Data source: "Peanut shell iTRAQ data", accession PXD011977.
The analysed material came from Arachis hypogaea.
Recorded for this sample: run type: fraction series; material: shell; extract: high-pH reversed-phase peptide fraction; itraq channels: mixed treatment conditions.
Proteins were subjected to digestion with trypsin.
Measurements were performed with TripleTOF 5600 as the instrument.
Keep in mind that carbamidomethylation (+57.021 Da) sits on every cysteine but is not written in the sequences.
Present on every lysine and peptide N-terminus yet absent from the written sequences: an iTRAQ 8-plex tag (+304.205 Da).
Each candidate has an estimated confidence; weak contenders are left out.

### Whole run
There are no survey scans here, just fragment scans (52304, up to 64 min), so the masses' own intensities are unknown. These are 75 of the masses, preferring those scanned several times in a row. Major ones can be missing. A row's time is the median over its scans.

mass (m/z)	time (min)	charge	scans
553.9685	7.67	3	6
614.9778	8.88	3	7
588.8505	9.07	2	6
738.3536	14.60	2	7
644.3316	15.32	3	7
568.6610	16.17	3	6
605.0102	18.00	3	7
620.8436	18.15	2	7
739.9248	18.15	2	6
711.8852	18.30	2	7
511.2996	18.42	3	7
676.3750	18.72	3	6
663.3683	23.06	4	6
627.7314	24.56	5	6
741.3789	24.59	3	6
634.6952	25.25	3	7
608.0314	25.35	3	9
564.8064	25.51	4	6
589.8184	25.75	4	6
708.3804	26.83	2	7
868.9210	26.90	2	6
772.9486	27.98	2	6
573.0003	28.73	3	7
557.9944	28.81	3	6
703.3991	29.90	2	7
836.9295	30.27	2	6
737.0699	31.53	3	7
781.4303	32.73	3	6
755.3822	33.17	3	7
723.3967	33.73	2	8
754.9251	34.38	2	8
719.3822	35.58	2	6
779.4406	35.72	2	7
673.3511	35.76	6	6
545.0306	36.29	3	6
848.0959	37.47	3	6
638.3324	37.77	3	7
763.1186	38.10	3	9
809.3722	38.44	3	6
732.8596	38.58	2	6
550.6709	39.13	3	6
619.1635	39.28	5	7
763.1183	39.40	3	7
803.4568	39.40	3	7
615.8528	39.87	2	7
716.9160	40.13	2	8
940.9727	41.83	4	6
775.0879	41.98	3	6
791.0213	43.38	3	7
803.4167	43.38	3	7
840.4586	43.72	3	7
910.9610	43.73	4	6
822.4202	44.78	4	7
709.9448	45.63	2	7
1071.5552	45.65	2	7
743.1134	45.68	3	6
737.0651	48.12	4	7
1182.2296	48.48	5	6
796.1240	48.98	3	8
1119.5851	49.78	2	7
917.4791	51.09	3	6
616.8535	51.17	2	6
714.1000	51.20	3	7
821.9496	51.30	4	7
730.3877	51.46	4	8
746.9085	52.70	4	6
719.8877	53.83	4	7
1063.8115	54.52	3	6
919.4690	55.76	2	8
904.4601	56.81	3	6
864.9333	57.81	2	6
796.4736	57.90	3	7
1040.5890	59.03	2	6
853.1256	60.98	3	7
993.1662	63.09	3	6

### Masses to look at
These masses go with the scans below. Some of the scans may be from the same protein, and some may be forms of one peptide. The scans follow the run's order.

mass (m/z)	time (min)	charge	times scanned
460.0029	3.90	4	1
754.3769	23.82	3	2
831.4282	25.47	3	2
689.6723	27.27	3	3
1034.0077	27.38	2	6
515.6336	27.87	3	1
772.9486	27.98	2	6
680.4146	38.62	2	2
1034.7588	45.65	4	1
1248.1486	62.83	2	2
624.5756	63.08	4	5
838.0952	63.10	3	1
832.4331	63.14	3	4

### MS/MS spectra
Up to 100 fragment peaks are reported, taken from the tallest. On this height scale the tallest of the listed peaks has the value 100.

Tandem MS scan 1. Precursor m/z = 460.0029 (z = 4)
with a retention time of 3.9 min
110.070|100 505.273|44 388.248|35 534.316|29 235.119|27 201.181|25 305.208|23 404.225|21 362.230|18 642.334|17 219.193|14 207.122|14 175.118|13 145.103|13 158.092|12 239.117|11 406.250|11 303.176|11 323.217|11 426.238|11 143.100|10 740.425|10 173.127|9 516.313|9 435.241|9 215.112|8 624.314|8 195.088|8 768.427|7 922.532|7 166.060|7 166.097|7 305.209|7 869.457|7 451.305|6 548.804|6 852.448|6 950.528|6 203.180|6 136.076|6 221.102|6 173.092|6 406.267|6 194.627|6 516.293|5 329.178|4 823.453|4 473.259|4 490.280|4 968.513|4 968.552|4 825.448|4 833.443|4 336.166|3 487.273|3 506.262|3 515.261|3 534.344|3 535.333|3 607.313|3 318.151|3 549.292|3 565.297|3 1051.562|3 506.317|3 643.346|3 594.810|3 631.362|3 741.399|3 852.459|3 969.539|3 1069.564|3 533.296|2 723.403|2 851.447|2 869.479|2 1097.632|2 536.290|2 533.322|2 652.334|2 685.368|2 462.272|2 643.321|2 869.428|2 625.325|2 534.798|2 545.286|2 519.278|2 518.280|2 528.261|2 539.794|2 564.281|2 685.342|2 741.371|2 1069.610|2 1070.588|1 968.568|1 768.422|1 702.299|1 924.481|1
Proposed sequence: TQPHTVQVHTTAGR, near certain, 99%
Protein: Oleosin Ara h 10.0101 (Ahy_A06g029932, Q647G5)
Peak identities:
m/z 175.118: y1+
m/z 303.176: y3+
m/z 404.225: y4+
m/z 505.273: y5+
m/z 642.334: y6+
m/z 741.399: y7+
m/z 869.457: y8+
m/z 968.513: y9+
m/z 1069.564: y10+
m/z 406.267: b1+
m/z 534.316: b2+
m/z 631.362: b3+
m/z 768.427: b4+
m/z 869.479: b5+
m/z 435.241: b5++
m/z 968.552: b6+
m/z 548.804: b7++
m/z 158.092: y1-NH3+
m/z 215.112: y2-NH3+
m/z 624.314: y6-H2O+
m/z 723.403: y7-H2O+
m/z 851.447: y8-H2O+
m/z 1051.562: y10-H2O+
m/z 594.810: y11-H2O++
m/z 643.346: y12-H2O++
m/z 516.313: b2-H2O+
m/z 852.448: b5-NH3+
m/z 426.238: b5-H2O++
m/z 950.528: b6-H2O+
m/z 539.794: b7-H2O++
m/z 506.317: a2+
m/z 173.092: int TA
m/z 207.122: int PH-CO
m/z 235.119: int PH
m/z 329.178: int TVQ
m/z 336.166: int PHT
m/z 110.070: immonium H
m/z 305.209: cleaved tag

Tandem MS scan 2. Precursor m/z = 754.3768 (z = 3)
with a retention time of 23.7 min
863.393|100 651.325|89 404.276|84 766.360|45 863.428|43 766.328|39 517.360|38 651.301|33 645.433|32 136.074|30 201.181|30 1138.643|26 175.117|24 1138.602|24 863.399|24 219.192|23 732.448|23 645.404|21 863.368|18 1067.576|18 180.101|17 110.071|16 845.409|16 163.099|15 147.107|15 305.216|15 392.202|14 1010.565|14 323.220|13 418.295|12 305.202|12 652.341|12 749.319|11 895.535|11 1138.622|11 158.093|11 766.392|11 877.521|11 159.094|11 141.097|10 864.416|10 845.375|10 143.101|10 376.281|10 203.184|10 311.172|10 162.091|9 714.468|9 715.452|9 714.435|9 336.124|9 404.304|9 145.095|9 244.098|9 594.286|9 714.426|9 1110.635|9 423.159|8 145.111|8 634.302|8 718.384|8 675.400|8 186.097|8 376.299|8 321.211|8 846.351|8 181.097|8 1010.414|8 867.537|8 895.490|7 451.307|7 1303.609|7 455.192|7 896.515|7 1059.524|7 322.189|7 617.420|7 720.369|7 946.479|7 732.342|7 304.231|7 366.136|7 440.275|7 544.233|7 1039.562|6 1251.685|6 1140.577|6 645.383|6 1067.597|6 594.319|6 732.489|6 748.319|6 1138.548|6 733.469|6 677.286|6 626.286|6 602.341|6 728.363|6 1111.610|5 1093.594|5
Proposed sequence: VLQSYN[Deamidated]GAIM[Oxidation]PN[Deamidated]GGQSFR, very likely, 95%
Protein: RRM domain-containing protein (Ahy_B04g069425, A0A444ZCM0)
Peak identities:
m/z 175.117: y1+
m/z 322.189: y2+
m/z 651.325: y6+
m/z 766.360: y7+
m/z 863.399: y8+
m/z 626.286: y12++
m/z 404.276: b1+
m/z 517.360: b2+
m/z 645.433: b3+
m/z 732.448: b4+
m/z 895.535: b5+
m/z 1010.565: b6+
m/z 1067.576: b7+
m/z 1138.602: b8+
m/z 1251.685: b9+
m/z 158.093: y1-NH3+
m/z 634.302: y6-NH3+
m/z 749.319: y7-NH3+
m/z 845.375: y8-H2O+
m/z 1059.524: y10-CH4SO+
m/z 714.435: b4-H2O+
m/z 877.521: b5-H2O+
m/z 376.281: a1+
m/z 617.420: a3+
m/z 136.074: immonium Y

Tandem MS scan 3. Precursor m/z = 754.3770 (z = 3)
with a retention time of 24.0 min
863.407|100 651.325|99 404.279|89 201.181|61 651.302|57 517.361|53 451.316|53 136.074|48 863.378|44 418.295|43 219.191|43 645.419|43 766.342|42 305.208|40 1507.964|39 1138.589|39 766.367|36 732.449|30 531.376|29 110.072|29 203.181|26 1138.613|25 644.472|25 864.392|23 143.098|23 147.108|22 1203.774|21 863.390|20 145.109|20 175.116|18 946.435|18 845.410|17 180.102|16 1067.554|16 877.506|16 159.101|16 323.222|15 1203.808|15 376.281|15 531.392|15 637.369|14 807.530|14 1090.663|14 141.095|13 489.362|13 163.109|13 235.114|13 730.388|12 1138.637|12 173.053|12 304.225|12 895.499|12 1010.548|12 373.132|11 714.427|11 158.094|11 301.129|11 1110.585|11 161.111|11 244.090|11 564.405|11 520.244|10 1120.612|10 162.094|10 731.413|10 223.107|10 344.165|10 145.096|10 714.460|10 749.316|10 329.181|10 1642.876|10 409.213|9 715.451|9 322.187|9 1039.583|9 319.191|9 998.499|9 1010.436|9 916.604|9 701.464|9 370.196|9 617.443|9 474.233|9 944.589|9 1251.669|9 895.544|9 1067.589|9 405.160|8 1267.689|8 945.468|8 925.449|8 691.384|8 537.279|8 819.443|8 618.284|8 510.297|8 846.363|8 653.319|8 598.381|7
The same precursor as scan 2 and at about the same time. The peaks in common include scan 2's b7+, b8+, b9+, y1+, y2+, y6+, y7+ and y8+.
Proposed sequence: VLQSYN[Deamidated]GAIM[Oxidation]PN[Deamidated]GGQSFR, near certain, 99%
Protein: RRM domain-containing protein (Ahy_B04g069425, A0A444ZCM0)
Peak identities:
m/z 175.116: y1+
m/z 322.187: y2+
m/z 409.213: y3+
m/z 537.279: y4+
m/z 651.325: y6+
m/z 766.342: y7+
m/z 863.407: y8+
m/z 1010.436: y9+
m/z 404.279: b1+
m/z 517.361: b2+
m/z 645.419: b3+
m/z 732.449: b4+
m/z 895.499: b5+
m/z 1010.548: b6+
m/z 1067.554: b7+
m/z 1138.613: b8+
m/z 1251.669: b9+
m/z 158.094: y1-NH3+
m/z 520.244: y4-NH3+
m/z 749.316: y7-NH3+
m/z 846.363: y8-NH3+
m/z 946.435: y9-CH4SO+
m/z 714.427: b4-H2O+
m/z 877.506: b5-H2O+
m/z 1120.612: b8-H2O+
m/z 376.281: a1+
m/z 489.362: a2+
m/z 244.090: int N[Deamidated]GA
m/z 329.181: int LQS
m/z 136.074: immonium Y
m/z 305.208: cleaved tag

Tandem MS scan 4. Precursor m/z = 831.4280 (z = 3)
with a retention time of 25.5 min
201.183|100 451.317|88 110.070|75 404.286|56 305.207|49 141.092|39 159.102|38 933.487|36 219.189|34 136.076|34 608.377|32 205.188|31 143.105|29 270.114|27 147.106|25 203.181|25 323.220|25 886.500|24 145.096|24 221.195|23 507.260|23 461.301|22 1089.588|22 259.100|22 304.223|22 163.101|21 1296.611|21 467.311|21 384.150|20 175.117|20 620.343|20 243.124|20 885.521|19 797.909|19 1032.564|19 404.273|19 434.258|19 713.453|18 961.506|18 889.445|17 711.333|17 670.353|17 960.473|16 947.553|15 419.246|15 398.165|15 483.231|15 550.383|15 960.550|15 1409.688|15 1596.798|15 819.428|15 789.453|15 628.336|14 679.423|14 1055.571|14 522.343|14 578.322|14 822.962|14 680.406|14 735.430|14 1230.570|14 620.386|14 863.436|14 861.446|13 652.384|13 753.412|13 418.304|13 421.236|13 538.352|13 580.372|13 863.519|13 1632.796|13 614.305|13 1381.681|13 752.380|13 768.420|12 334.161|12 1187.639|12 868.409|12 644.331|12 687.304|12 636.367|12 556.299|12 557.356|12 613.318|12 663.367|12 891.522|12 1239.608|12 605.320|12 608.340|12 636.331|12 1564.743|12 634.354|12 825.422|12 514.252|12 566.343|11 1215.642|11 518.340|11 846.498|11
Proposed sequence: no reliable match

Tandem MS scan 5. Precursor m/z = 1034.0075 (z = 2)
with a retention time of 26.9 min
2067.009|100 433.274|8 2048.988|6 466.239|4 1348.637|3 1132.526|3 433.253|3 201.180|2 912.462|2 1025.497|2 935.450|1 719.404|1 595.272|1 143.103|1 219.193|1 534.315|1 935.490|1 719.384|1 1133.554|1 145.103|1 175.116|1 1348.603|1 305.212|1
Proposed sequence: QTGQSEGYGFIEFGSR, near certain, 99%
Protein: RRM domain-containing protein (Ahy_B04g069425, A0A444ZCM0)
Peak identities:
m/z 175.116: y1+
m/z 466.239: y4+
m/z 595.272: y5+
m/z 912.462: y8+
m/z 1132.526: y10+
m/z 1348.603: y12+
m/z 433.274: b1+
m/z 534.315: b2+
m/z 719.404: b4+
m/z 935.490: b6+
m/z 1025.497: prec-NH3++
m/z 2067.009: prec+
m/z 305.212: cleaved tag

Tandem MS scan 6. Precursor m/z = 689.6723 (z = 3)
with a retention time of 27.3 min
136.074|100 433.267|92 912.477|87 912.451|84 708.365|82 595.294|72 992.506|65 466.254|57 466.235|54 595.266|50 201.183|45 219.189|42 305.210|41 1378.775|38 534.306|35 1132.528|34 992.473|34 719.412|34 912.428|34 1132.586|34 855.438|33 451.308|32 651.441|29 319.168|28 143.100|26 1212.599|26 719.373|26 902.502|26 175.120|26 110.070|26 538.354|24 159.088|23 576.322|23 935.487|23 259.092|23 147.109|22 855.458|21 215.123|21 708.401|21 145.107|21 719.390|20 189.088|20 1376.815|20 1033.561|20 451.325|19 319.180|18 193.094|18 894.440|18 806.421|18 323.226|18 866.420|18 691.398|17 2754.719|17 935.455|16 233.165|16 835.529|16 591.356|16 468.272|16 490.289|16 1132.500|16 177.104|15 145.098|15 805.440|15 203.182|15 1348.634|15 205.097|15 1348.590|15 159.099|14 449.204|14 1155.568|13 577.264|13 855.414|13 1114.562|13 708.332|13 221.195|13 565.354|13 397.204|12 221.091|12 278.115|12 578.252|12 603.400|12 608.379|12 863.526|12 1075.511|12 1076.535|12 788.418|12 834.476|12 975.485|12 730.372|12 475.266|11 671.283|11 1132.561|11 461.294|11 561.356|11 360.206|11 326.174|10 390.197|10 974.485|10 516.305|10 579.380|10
The same neutral mass as scan 5, at another charge and at about the same time. Recurring here: scan 5's b1+, b4+, b6+, y1+, y4+, y8+ and y10+.
Proposed sequence: QTGQSEGYGFIEFGSR, near certain, 99%
Protein: RRM domain-containing protein (Ahy_B04g069425, A0A444ZCM0)
Peak identities:
m/z 175.120: y1+
m/z 319.168: y3+
m/z 466.235: y4+
m/z 595.294: y5+
m/z 708.365: y6+
m/z 855.438: y7+
m/z 912.451: y8+
m/z 1075.511: y9+
m/z 1132.528: y10+
m/z 1348.634: y12+
m/z 433.267: b1+
m/z 719.390: b4+
m/z 806.421: b5+
m/z 935.487: b6+
m/z 992.506: b7+
m/z 1155.568: b8+
m/z 1212.599: b9+
m/z 577.264: y5-H2O+
m/z 578.252: y5-NH3+
m/z 894.440: y8-H2O+
m/z 516.305: b2-H2O+
m/z 788.418: b5-H2O+
m/z 974.485: b7-H2O+
m/z 975.485: b7-NH3+
m/z 691.398: a4+
m/z 278.115: int GYG
m/z 136.074: immonium Y
m/z 305.210: cleaved tag

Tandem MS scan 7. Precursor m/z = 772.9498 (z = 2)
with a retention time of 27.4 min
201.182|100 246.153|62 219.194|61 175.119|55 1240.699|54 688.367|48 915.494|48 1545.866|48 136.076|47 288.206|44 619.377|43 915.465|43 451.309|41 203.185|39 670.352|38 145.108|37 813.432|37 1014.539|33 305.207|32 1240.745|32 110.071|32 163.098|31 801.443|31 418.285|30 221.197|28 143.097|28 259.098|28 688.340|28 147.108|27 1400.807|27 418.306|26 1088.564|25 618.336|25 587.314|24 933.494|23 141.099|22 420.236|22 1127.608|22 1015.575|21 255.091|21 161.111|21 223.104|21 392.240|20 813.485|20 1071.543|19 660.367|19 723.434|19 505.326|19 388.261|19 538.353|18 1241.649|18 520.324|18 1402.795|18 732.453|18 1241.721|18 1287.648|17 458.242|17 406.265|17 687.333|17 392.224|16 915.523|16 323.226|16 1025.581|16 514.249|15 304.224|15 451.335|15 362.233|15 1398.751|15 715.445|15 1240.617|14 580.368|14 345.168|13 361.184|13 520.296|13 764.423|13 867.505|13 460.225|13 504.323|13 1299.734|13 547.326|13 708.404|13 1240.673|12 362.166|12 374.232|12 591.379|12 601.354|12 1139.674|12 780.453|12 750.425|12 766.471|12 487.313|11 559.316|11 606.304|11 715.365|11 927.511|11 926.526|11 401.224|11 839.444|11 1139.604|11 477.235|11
Proposed sequence: TNVIPIIEDAR, very likely, 90%
Protein: Mediator of RNA polymerase II transcription subunit 36a (Ahy_A03g016818, A0A445E4F1)
Peak identities:
m/z 175.119: y1+
m/z 246.153: y2+
m/z 361.184: y3+
m/z 813.432: y7+
m/z 926.526: y8+
m/z 1025.581: y9+
m/z 406.265: b1+
m/z 520.296: b2+
m/z 619.377: b3+
m/z 732.453: b4+
m/z 1299.734: b9+
m/z 601.354: b3-H2O+
m/z 591.379: a3+
m/z 764.423: prec-NH3++

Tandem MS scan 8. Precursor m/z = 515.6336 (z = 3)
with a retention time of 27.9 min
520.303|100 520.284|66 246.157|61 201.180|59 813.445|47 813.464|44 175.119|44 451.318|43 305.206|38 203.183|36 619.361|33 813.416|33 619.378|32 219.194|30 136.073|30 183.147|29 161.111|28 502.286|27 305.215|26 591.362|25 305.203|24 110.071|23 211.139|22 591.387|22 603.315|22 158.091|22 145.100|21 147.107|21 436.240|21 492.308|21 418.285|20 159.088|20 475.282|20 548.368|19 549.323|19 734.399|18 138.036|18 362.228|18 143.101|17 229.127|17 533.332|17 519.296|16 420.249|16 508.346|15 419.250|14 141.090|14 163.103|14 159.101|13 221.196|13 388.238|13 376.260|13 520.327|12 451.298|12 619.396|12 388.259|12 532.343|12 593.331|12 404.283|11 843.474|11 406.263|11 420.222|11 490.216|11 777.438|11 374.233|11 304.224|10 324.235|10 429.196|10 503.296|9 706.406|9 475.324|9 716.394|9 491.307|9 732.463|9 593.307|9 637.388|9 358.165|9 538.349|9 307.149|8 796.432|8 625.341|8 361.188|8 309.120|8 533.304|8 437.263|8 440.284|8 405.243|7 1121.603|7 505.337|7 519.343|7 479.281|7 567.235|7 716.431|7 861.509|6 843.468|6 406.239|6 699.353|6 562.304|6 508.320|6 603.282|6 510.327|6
Same neutral mass as scan 7, in a different charge state. The peaks in common include scan 7's b1+, b2+, b3+, b4+, y1+, y2+, y3+ and y7+.
Proposed sequence: TNVIPIIEDAR, near certain, 99%
Protein: Mediator of RNA polymerase II transcription subunit 36a (Ahy_A03g016818, A0A445E4F1)
Peak identities:
m/z 175.119: y1+
m/z 246.157: y2+
m/z 361.188: y3+
m/z 603.315: y5+
m/z 716.394: y6+
m/z 813.445: y7+
m/z 406.263: b1+
m/z 520.303: b2+
m/z 619.378: b3+
m/z 732.463: b4+
m/z 158.091: y1-NH3+
m/z 229.127: y2-NH3+
m/z 699.353: y6-NH3+
m/z 796.432: y7-NH3+
m/z 502.286: b2-H2O+
m/z 492.308: a2+
m/z 591.387: a3+
m/z 358.165: int IED
m/z 305.215: cleaved tag

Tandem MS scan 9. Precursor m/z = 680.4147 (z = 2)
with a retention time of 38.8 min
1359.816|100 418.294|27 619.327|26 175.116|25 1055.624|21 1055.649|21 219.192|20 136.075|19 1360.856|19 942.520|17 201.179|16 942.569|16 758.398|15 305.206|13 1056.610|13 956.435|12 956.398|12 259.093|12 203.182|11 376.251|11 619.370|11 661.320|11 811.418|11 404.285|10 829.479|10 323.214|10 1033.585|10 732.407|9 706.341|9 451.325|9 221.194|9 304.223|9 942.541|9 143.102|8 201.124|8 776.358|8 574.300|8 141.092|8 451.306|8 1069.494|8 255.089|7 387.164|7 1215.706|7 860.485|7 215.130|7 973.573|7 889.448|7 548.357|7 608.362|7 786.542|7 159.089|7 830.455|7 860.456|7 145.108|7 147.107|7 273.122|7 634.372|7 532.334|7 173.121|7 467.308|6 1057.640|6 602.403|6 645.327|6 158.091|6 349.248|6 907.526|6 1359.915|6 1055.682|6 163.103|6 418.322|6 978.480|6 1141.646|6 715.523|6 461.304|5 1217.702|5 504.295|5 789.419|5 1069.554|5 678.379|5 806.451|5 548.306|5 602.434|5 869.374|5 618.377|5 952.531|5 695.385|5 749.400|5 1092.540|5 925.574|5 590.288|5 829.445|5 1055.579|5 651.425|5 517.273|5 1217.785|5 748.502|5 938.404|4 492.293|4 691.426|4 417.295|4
Proposed sequence: LLALAGINDR, very likely, 90%
Protein: E3 ubiquitin ligase BIG BROTHER-related (DS421_19g670270, A0A6B9VE88)
Peak identities:
m/z 175.116: y1+
m/z 517.273: y4+
m/z 574.300: y5+
m/z 645.327: y6+
m/z 829.445: y8+
m/z 942.541: y9+
m/z 418.294: b1+
m/z 786.542: b5+
m/z 158.091: y1-NH3+
m/z 273.122: y2-NH3+
m/z 387.164: y3-NH3+
m/z 1359.816: prec+

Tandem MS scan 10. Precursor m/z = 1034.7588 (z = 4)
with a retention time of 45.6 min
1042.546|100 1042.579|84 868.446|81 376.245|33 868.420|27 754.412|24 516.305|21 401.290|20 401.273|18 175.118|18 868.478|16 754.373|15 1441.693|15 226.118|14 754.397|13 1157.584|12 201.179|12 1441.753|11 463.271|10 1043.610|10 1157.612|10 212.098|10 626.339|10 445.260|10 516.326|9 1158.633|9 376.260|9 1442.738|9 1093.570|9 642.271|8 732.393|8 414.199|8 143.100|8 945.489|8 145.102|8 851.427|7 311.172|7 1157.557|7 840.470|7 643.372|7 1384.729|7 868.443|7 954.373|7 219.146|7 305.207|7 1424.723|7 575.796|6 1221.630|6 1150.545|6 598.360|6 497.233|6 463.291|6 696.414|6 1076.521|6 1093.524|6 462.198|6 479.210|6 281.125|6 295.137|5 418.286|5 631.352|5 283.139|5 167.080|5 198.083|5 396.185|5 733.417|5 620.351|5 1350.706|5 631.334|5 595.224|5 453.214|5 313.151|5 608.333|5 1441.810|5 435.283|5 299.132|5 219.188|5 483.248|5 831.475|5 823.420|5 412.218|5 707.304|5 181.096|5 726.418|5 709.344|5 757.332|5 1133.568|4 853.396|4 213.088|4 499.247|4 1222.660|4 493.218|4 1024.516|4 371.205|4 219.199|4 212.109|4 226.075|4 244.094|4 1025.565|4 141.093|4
Proposed sequence: ASYQNPQGAQNENDPTNTTIFVGNLDPNVTDDLLR, near certain, 99%
Protein: RRM domain-containing protein (Ahy_B04g069425, A0A444ZCM0)
Peak identities:
m/z 175.118: y1+
m/z 401.290: y3+
m/z 516.305: y4+
m/z 631.334: y5+
m/z 732.393: y6+
m/z 945.489: y8+
m/z 1042.546: y9+
m/z 1157.584: y10+
m/z 1384.729: y12+
m/z 1441.753: y13+
m/z 376.245: b1+
m/z 463.291: b2+
m/z 626.339: b3+
m/z 754.397: b4+
m/z 868.446: b5+
m/z 1093.570: b7+
m/z 1221.630: b9+
m/z 1424.723: y13-NH3+
m/z 608.333: b3-H2O+
m/z 851.427: b5-NH3+
m/z 1076.521: b7-NH3+
m/z 1133.568: b8-NH3+
m/z 435.283: a2+
m/z 598.360: a3+
m/z 283.139: int PQG
m/z 311.172: int PNV
m/z 313.151: int PTN
m/z 412.218: int PNVT
m/z 414.199: int PTNT
m/z 642.271: int PNVTDD

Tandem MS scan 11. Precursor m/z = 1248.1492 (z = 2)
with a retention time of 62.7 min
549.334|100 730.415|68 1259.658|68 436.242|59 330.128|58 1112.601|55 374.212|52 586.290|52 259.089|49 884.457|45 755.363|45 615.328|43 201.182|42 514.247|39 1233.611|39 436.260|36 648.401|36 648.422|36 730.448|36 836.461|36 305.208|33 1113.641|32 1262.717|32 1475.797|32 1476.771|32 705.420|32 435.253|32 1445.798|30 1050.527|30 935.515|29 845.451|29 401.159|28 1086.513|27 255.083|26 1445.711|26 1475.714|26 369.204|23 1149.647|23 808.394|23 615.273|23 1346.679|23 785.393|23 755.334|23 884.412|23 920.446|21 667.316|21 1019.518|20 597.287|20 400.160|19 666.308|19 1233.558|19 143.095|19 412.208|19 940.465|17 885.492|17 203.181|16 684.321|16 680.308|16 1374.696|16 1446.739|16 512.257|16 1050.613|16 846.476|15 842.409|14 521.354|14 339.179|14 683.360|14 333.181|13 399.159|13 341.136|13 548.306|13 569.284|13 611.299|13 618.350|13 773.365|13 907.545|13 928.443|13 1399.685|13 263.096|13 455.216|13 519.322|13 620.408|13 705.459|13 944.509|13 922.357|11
Proposed sequence: MLVGMVDVIFSDVAQPDQAR, near certain, 99%
Protein: Mediator of RNA polymerase II transcription subunit 36a (Ahy_A03g016818, A0A445E4F1)
Peak identities:
m/z 374.212: y3+
m/z 586.290: y5+
m/z 785.393: y7+
m/z 884.457: y8+
m/z 1086.513: y10+
m/z 1233.558: y11+
m/z 1346.679: y12+
m/z 1445.711: y13+
m/z 436.260: b1+
m/z 549.334: b2+
m/z 648.401: b3+
m/z 705.420: b4+
m/z 836.461: b5+
m/z 935.515: b6+
m/z 1149.647: b8+
m/z 1262.717: b9+
m/z 620.408: a3+

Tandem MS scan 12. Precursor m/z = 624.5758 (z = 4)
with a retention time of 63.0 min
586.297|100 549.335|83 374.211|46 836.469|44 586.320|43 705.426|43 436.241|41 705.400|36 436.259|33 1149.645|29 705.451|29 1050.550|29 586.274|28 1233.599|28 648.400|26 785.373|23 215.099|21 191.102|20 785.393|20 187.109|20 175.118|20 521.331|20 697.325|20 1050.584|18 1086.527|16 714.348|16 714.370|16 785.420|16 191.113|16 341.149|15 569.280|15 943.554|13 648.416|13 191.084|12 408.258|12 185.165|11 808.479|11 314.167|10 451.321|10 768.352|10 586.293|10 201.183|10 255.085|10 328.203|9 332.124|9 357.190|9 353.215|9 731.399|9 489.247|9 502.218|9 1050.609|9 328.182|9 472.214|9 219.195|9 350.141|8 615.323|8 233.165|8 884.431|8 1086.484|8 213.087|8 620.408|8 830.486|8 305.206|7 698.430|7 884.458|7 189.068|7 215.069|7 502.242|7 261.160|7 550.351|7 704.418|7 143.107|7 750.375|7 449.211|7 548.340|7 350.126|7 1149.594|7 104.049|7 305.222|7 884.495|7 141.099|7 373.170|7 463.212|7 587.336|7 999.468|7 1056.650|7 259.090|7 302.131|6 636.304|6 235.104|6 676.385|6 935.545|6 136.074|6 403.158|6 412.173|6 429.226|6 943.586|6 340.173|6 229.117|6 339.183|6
Same neutral mass as scan 11, at another charge and at about the same time. Shared peaks include that scan's b4+, b5+, b8+, y3+, y5+, y7+, y8+ and y10+.
Proposed sequence: MLVGMVDVIFSDVAQPDQAR, near certain, 99%
Protein: Mediator of RNA polymerase II transcription subunit 36a (Ahy_A03g016818, A0A445E4F1)
Peak identities:
m/z 175.118: y1+
m/z 374.211: y3+
m/z 489.247: y4+
m/z 586.293: y5+
m/z 714.348: y6+
m/z 785.393: y7+
m/z 884.458: y8+
m/z 999.468: y9+
m/z 1086.527: y10+
m/z 1233.599: y11+
m/z 436.259: b1+
m/z 549.335: b2+
m/z 648.400: b3+
m/z 705.426: b4+
m/z 836.469: b5+
m/z 935.545: b6+
m/z 1050.550: b7+
m/z 1149.645: b8+
m/z 357.190: y3-NH3+
m/z 472.214: y4-NH3+
m/z 697.325: y6-NH3+
m/z 768.352: y7-NH3+
m/z 714.370: y13-H2O++
m/z 408.258: a1+
m/z 620.408: a3+
m/z 373.170: int SDVA

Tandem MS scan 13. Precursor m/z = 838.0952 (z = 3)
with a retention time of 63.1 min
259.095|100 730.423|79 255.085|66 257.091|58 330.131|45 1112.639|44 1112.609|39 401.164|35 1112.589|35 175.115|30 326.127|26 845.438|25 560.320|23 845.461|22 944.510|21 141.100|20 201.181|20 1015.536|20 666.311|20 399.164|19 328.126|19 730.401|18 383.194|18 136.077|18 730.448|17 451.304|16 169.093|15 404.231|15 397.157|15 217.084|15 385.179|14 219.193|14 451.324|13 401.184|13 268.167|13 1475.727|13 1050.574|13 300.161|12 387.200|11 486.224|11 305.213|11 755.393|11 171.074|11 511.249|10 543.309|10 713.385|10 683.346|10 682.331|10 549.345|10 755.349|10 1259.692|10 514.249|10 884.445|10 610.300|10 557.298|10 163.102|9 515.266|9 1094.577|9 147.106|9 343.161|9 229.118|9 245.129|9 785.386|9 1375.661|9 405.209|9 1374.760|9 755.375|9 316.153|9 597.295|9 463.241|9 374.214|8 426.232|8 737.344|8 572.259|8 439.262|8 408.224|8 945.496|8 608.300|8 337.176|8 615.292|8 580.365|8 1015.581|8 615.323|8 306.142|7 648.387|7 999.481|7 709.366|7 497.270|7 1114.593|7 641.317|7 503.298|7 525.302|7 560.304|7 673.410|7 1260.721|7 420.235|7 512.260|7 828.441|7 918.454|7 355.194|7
Proposed sequence: MLVGM[Oxidation]VDVIFSDVAQPDQAR picked at isotope +1, long shot, 15%; or M[Oxidation]LVGMVDVIFSDVAQPDQAR picked at isotope +1, long shot, 10%
Protein: Mediator of RNA polymerase II transcription subunit 36a (Ahy_A03g016818, A0A445E4F1), if the peptide is right
Peak identities (top candidate):
m/z 374.214: y3+
m/z 245.129: y4++
m/z 785.386: y7+
m/z 884.445: y8+
m/z 999.481: y9+
m/z 549.345: b2+
m/z 608.300: y11-H2O++
m/z 1260.721: b9-H2O+
m/z 305.213: cleaved tag

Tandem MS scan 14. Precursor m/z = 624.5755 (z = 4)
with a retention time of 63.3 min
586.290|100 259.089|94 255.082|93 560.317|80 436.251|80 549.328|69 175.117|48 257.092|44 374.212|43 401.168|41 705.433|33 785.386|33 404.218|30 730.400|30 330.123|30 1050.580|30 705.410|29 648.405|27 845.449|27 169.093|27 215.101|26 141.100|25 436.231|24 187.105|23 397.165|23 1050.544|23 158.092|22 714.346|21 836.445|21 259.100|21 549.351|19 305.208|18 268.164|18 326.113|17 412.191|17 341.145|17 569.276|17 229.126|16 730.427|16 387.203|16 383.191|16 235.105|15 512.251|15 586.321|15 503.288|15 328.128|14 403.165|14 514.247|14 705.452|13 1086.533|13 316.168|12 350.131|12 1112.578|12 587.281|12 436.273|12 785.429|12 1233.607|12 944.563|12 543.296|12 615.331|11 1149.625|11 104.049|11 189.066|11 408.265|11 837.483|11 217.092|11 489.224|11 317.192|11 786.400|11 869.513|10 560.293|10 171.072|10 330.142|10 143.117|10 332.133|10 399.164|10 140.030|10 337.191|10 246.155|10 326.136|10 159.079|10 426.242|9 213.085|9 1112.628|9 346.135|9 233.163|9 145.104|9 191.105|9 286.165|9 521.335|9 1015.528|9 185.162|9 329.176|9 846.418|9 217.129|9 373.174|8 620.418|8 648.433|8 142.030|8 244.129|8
The same precursor as scan 12 and at about the same time. The peaks in common include scan 12's b8+, y1+, y3+, y5+, y6+, y7+, y10+ and y11+.
Proposed sequence: MLVGMVDVIFSDVAQPDQAR, near certain, 99%
Protein: Mediator of RNA polymerase II transcription subunit 36a (Ahy_A03g016818, A0A445E4F1)
Peak identities:
m/z 175.117: y1+
m/z 246.155: y2+
m/z 374.212: y3+
m/z 586.290: y5+
m/z 714.346: y6+
m/z 785.386: y7+
m/z 1086.533: y10+
m/z 1233.607: y11+
m/z 436.251: b1+
m/z 549.328: b2+
m/z 648.405: b3+
m/z 705.433: b4+
m/z 1050.580: b7+
m/z 1149.625: b8+
m/z 158.092: y1-NH3+
m/z 229.126: y2-NH3+
m/z 569.276: y5-NH3+
m/z 408.265: a1+
m/z 521.335: a2+
m/z 620.418: a3+
m/z 341.145: int QPD
m/z 350.131: int FSD
m/z 387.203: int VGMV
m/z 403.165: int GMVD
m/z 104.049: immonium M

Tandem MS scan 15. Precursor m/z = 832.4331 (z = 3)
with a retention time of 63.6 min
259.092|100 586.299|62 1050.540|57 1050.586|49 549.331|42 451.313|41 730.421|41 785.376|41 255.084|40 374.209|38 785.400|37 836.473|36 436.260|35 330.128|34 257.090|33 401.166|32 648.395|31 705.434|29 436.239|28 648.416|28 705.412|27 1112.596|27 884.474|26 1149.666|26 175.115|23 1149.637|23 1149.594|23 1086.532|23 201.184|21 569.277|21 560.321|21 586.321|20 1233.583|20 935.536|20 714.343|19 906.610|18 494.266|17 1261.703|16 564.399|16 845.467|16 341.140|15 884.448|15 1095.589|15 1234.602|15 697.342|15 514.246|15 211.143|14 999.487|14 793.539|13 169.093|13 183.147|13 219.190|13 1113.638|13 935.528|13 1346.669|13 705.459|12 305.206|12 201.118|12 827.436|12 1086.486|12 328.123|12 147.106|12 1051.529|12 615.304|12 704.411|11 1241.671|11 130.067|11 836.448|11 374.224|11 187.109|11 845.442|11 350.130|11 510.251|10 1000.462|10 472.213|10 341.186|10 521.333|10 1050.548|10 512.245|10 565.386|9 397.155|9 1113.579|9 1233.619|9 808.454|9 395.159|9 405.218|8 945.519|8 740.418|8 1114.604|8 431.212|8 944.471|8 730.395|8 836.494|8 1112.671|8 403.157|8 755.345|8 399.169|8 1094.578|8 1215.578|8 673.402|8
The same neutral mass as scan 12, at another charge. Shared peaks include that scan's y3+, y5+, y6+, y7+, y8+, y9+, y10+ and y11+.
Proposed sequence: MLVGMVDVIFSDVAQPDQAR, near certain, 99%
Protein: Mediator of RNA polymerase II transcription subunit 36a (Ahy_A03g016818, A0A445E4F1)
Peak identities:
m/z 374.209: y3+
m/z 586.299: y5+
m/z 714.343: y6+
m/z 785.400: y7+
m/z 884.448: y8+
m/z 999.487: y9+
m/z 1086.532: y10+
m/z 1233.583: y11+
m/z 1346.669: y12+
m/z 436.260: b1+
m/z 549.331: b2+
m/z 648.416: b3+
m/z 705.434: b4+
m/z 836.473: b5+
m/z 935.536: b6+
m/z 1050.548: b7+
m/z 1149.637: b8+
m/z 472.213: y4-NH3+
m/z 569.277: y5-NH3+
m/z 1215.578: y11-H2O+
m/z 521.333: a2+

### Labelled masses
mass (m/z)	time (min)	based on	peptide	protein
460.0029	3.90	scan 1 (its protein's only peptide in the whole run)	TQPHTVQVHTTAGR	Ahy_A06g029932 (rests on one peptide)
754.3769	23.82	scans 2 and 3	VLQSYN[Deamidated]GAIM[Oxidation]PN[Deamidated]GGQSFR	RRM domain-containing protein (A0A444ZCM0)
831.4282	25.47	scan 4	unknown	-
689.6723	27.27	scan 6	QTGQSEGYGFIEFGSR	RRM domain-containing protein (A0A444ZCM0)
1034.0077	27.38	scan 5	QTGQSEGYGFIEFGSR	RRM domain-containing protein (A0A444ZCM0)
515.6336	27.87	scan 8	TNVIPIIEDAR	Mediator of RNA polymerase II transcription subunit 36a (A0A445E4F1)
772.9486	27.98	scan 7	TNVIPIIEDAR	Mediator of RNA polymerase II transcription subunit 36a (A0A445E4F1)
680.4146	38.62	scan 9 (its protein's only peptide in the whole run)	LLALAGINDR	E3 ubiquitin ligase BIG BROTHER-related (A0A6B9VE88) (rests on one peptide)
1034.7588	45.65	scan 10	ASYQNPQGAQNENDPTNTTIFVGNLDPNVTDDLLR	RRM domain-containing protein (A0A444ZCM0)
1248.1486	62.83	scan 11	MLVGMVDVIFSDVAQPDQAR	Mediator of RNA polymerase II transcription subunit 36a (A0A445E4F1)
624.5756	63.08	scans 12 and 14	MLVGMVDVIFSDVAQPDQAR	Mediator of RNA polymerase II transcription subunit 36a (A0A445E4F1)
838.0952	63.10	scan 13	MLVGM[Oxidation]VDVIFSDVAQPDQAR picked at isotope +1 (only a guess)	Mediator of RNA polymerase II transcription subunit 36a (A0A445E4F1), if the peptide is right
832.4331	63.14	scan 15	MLVGMVDVIFSDVAQPDQAR	Mediator of RNA polymerase II transcription subunit 36a (A0A445E4F1)

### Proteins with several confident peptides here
- Scans 2, 3, 5, 6 and 10: 3 peptides of RRM domain-containing protein (Ahy_B04g069425, A0A444ZCM0). These scans cover residues 109-124, 130-147 and 280-314 of its 437 residues.
- Scans 7, 8, 11, 12, 14 and 15: 2 peptides of Mediator of RNA polymerase II transcription subunit 36a (Ahy_A03g016818, A0A445E4F1). These scans cover residues 194-204 and 211-230 of its 309 residues. Scan 13 may belong here too.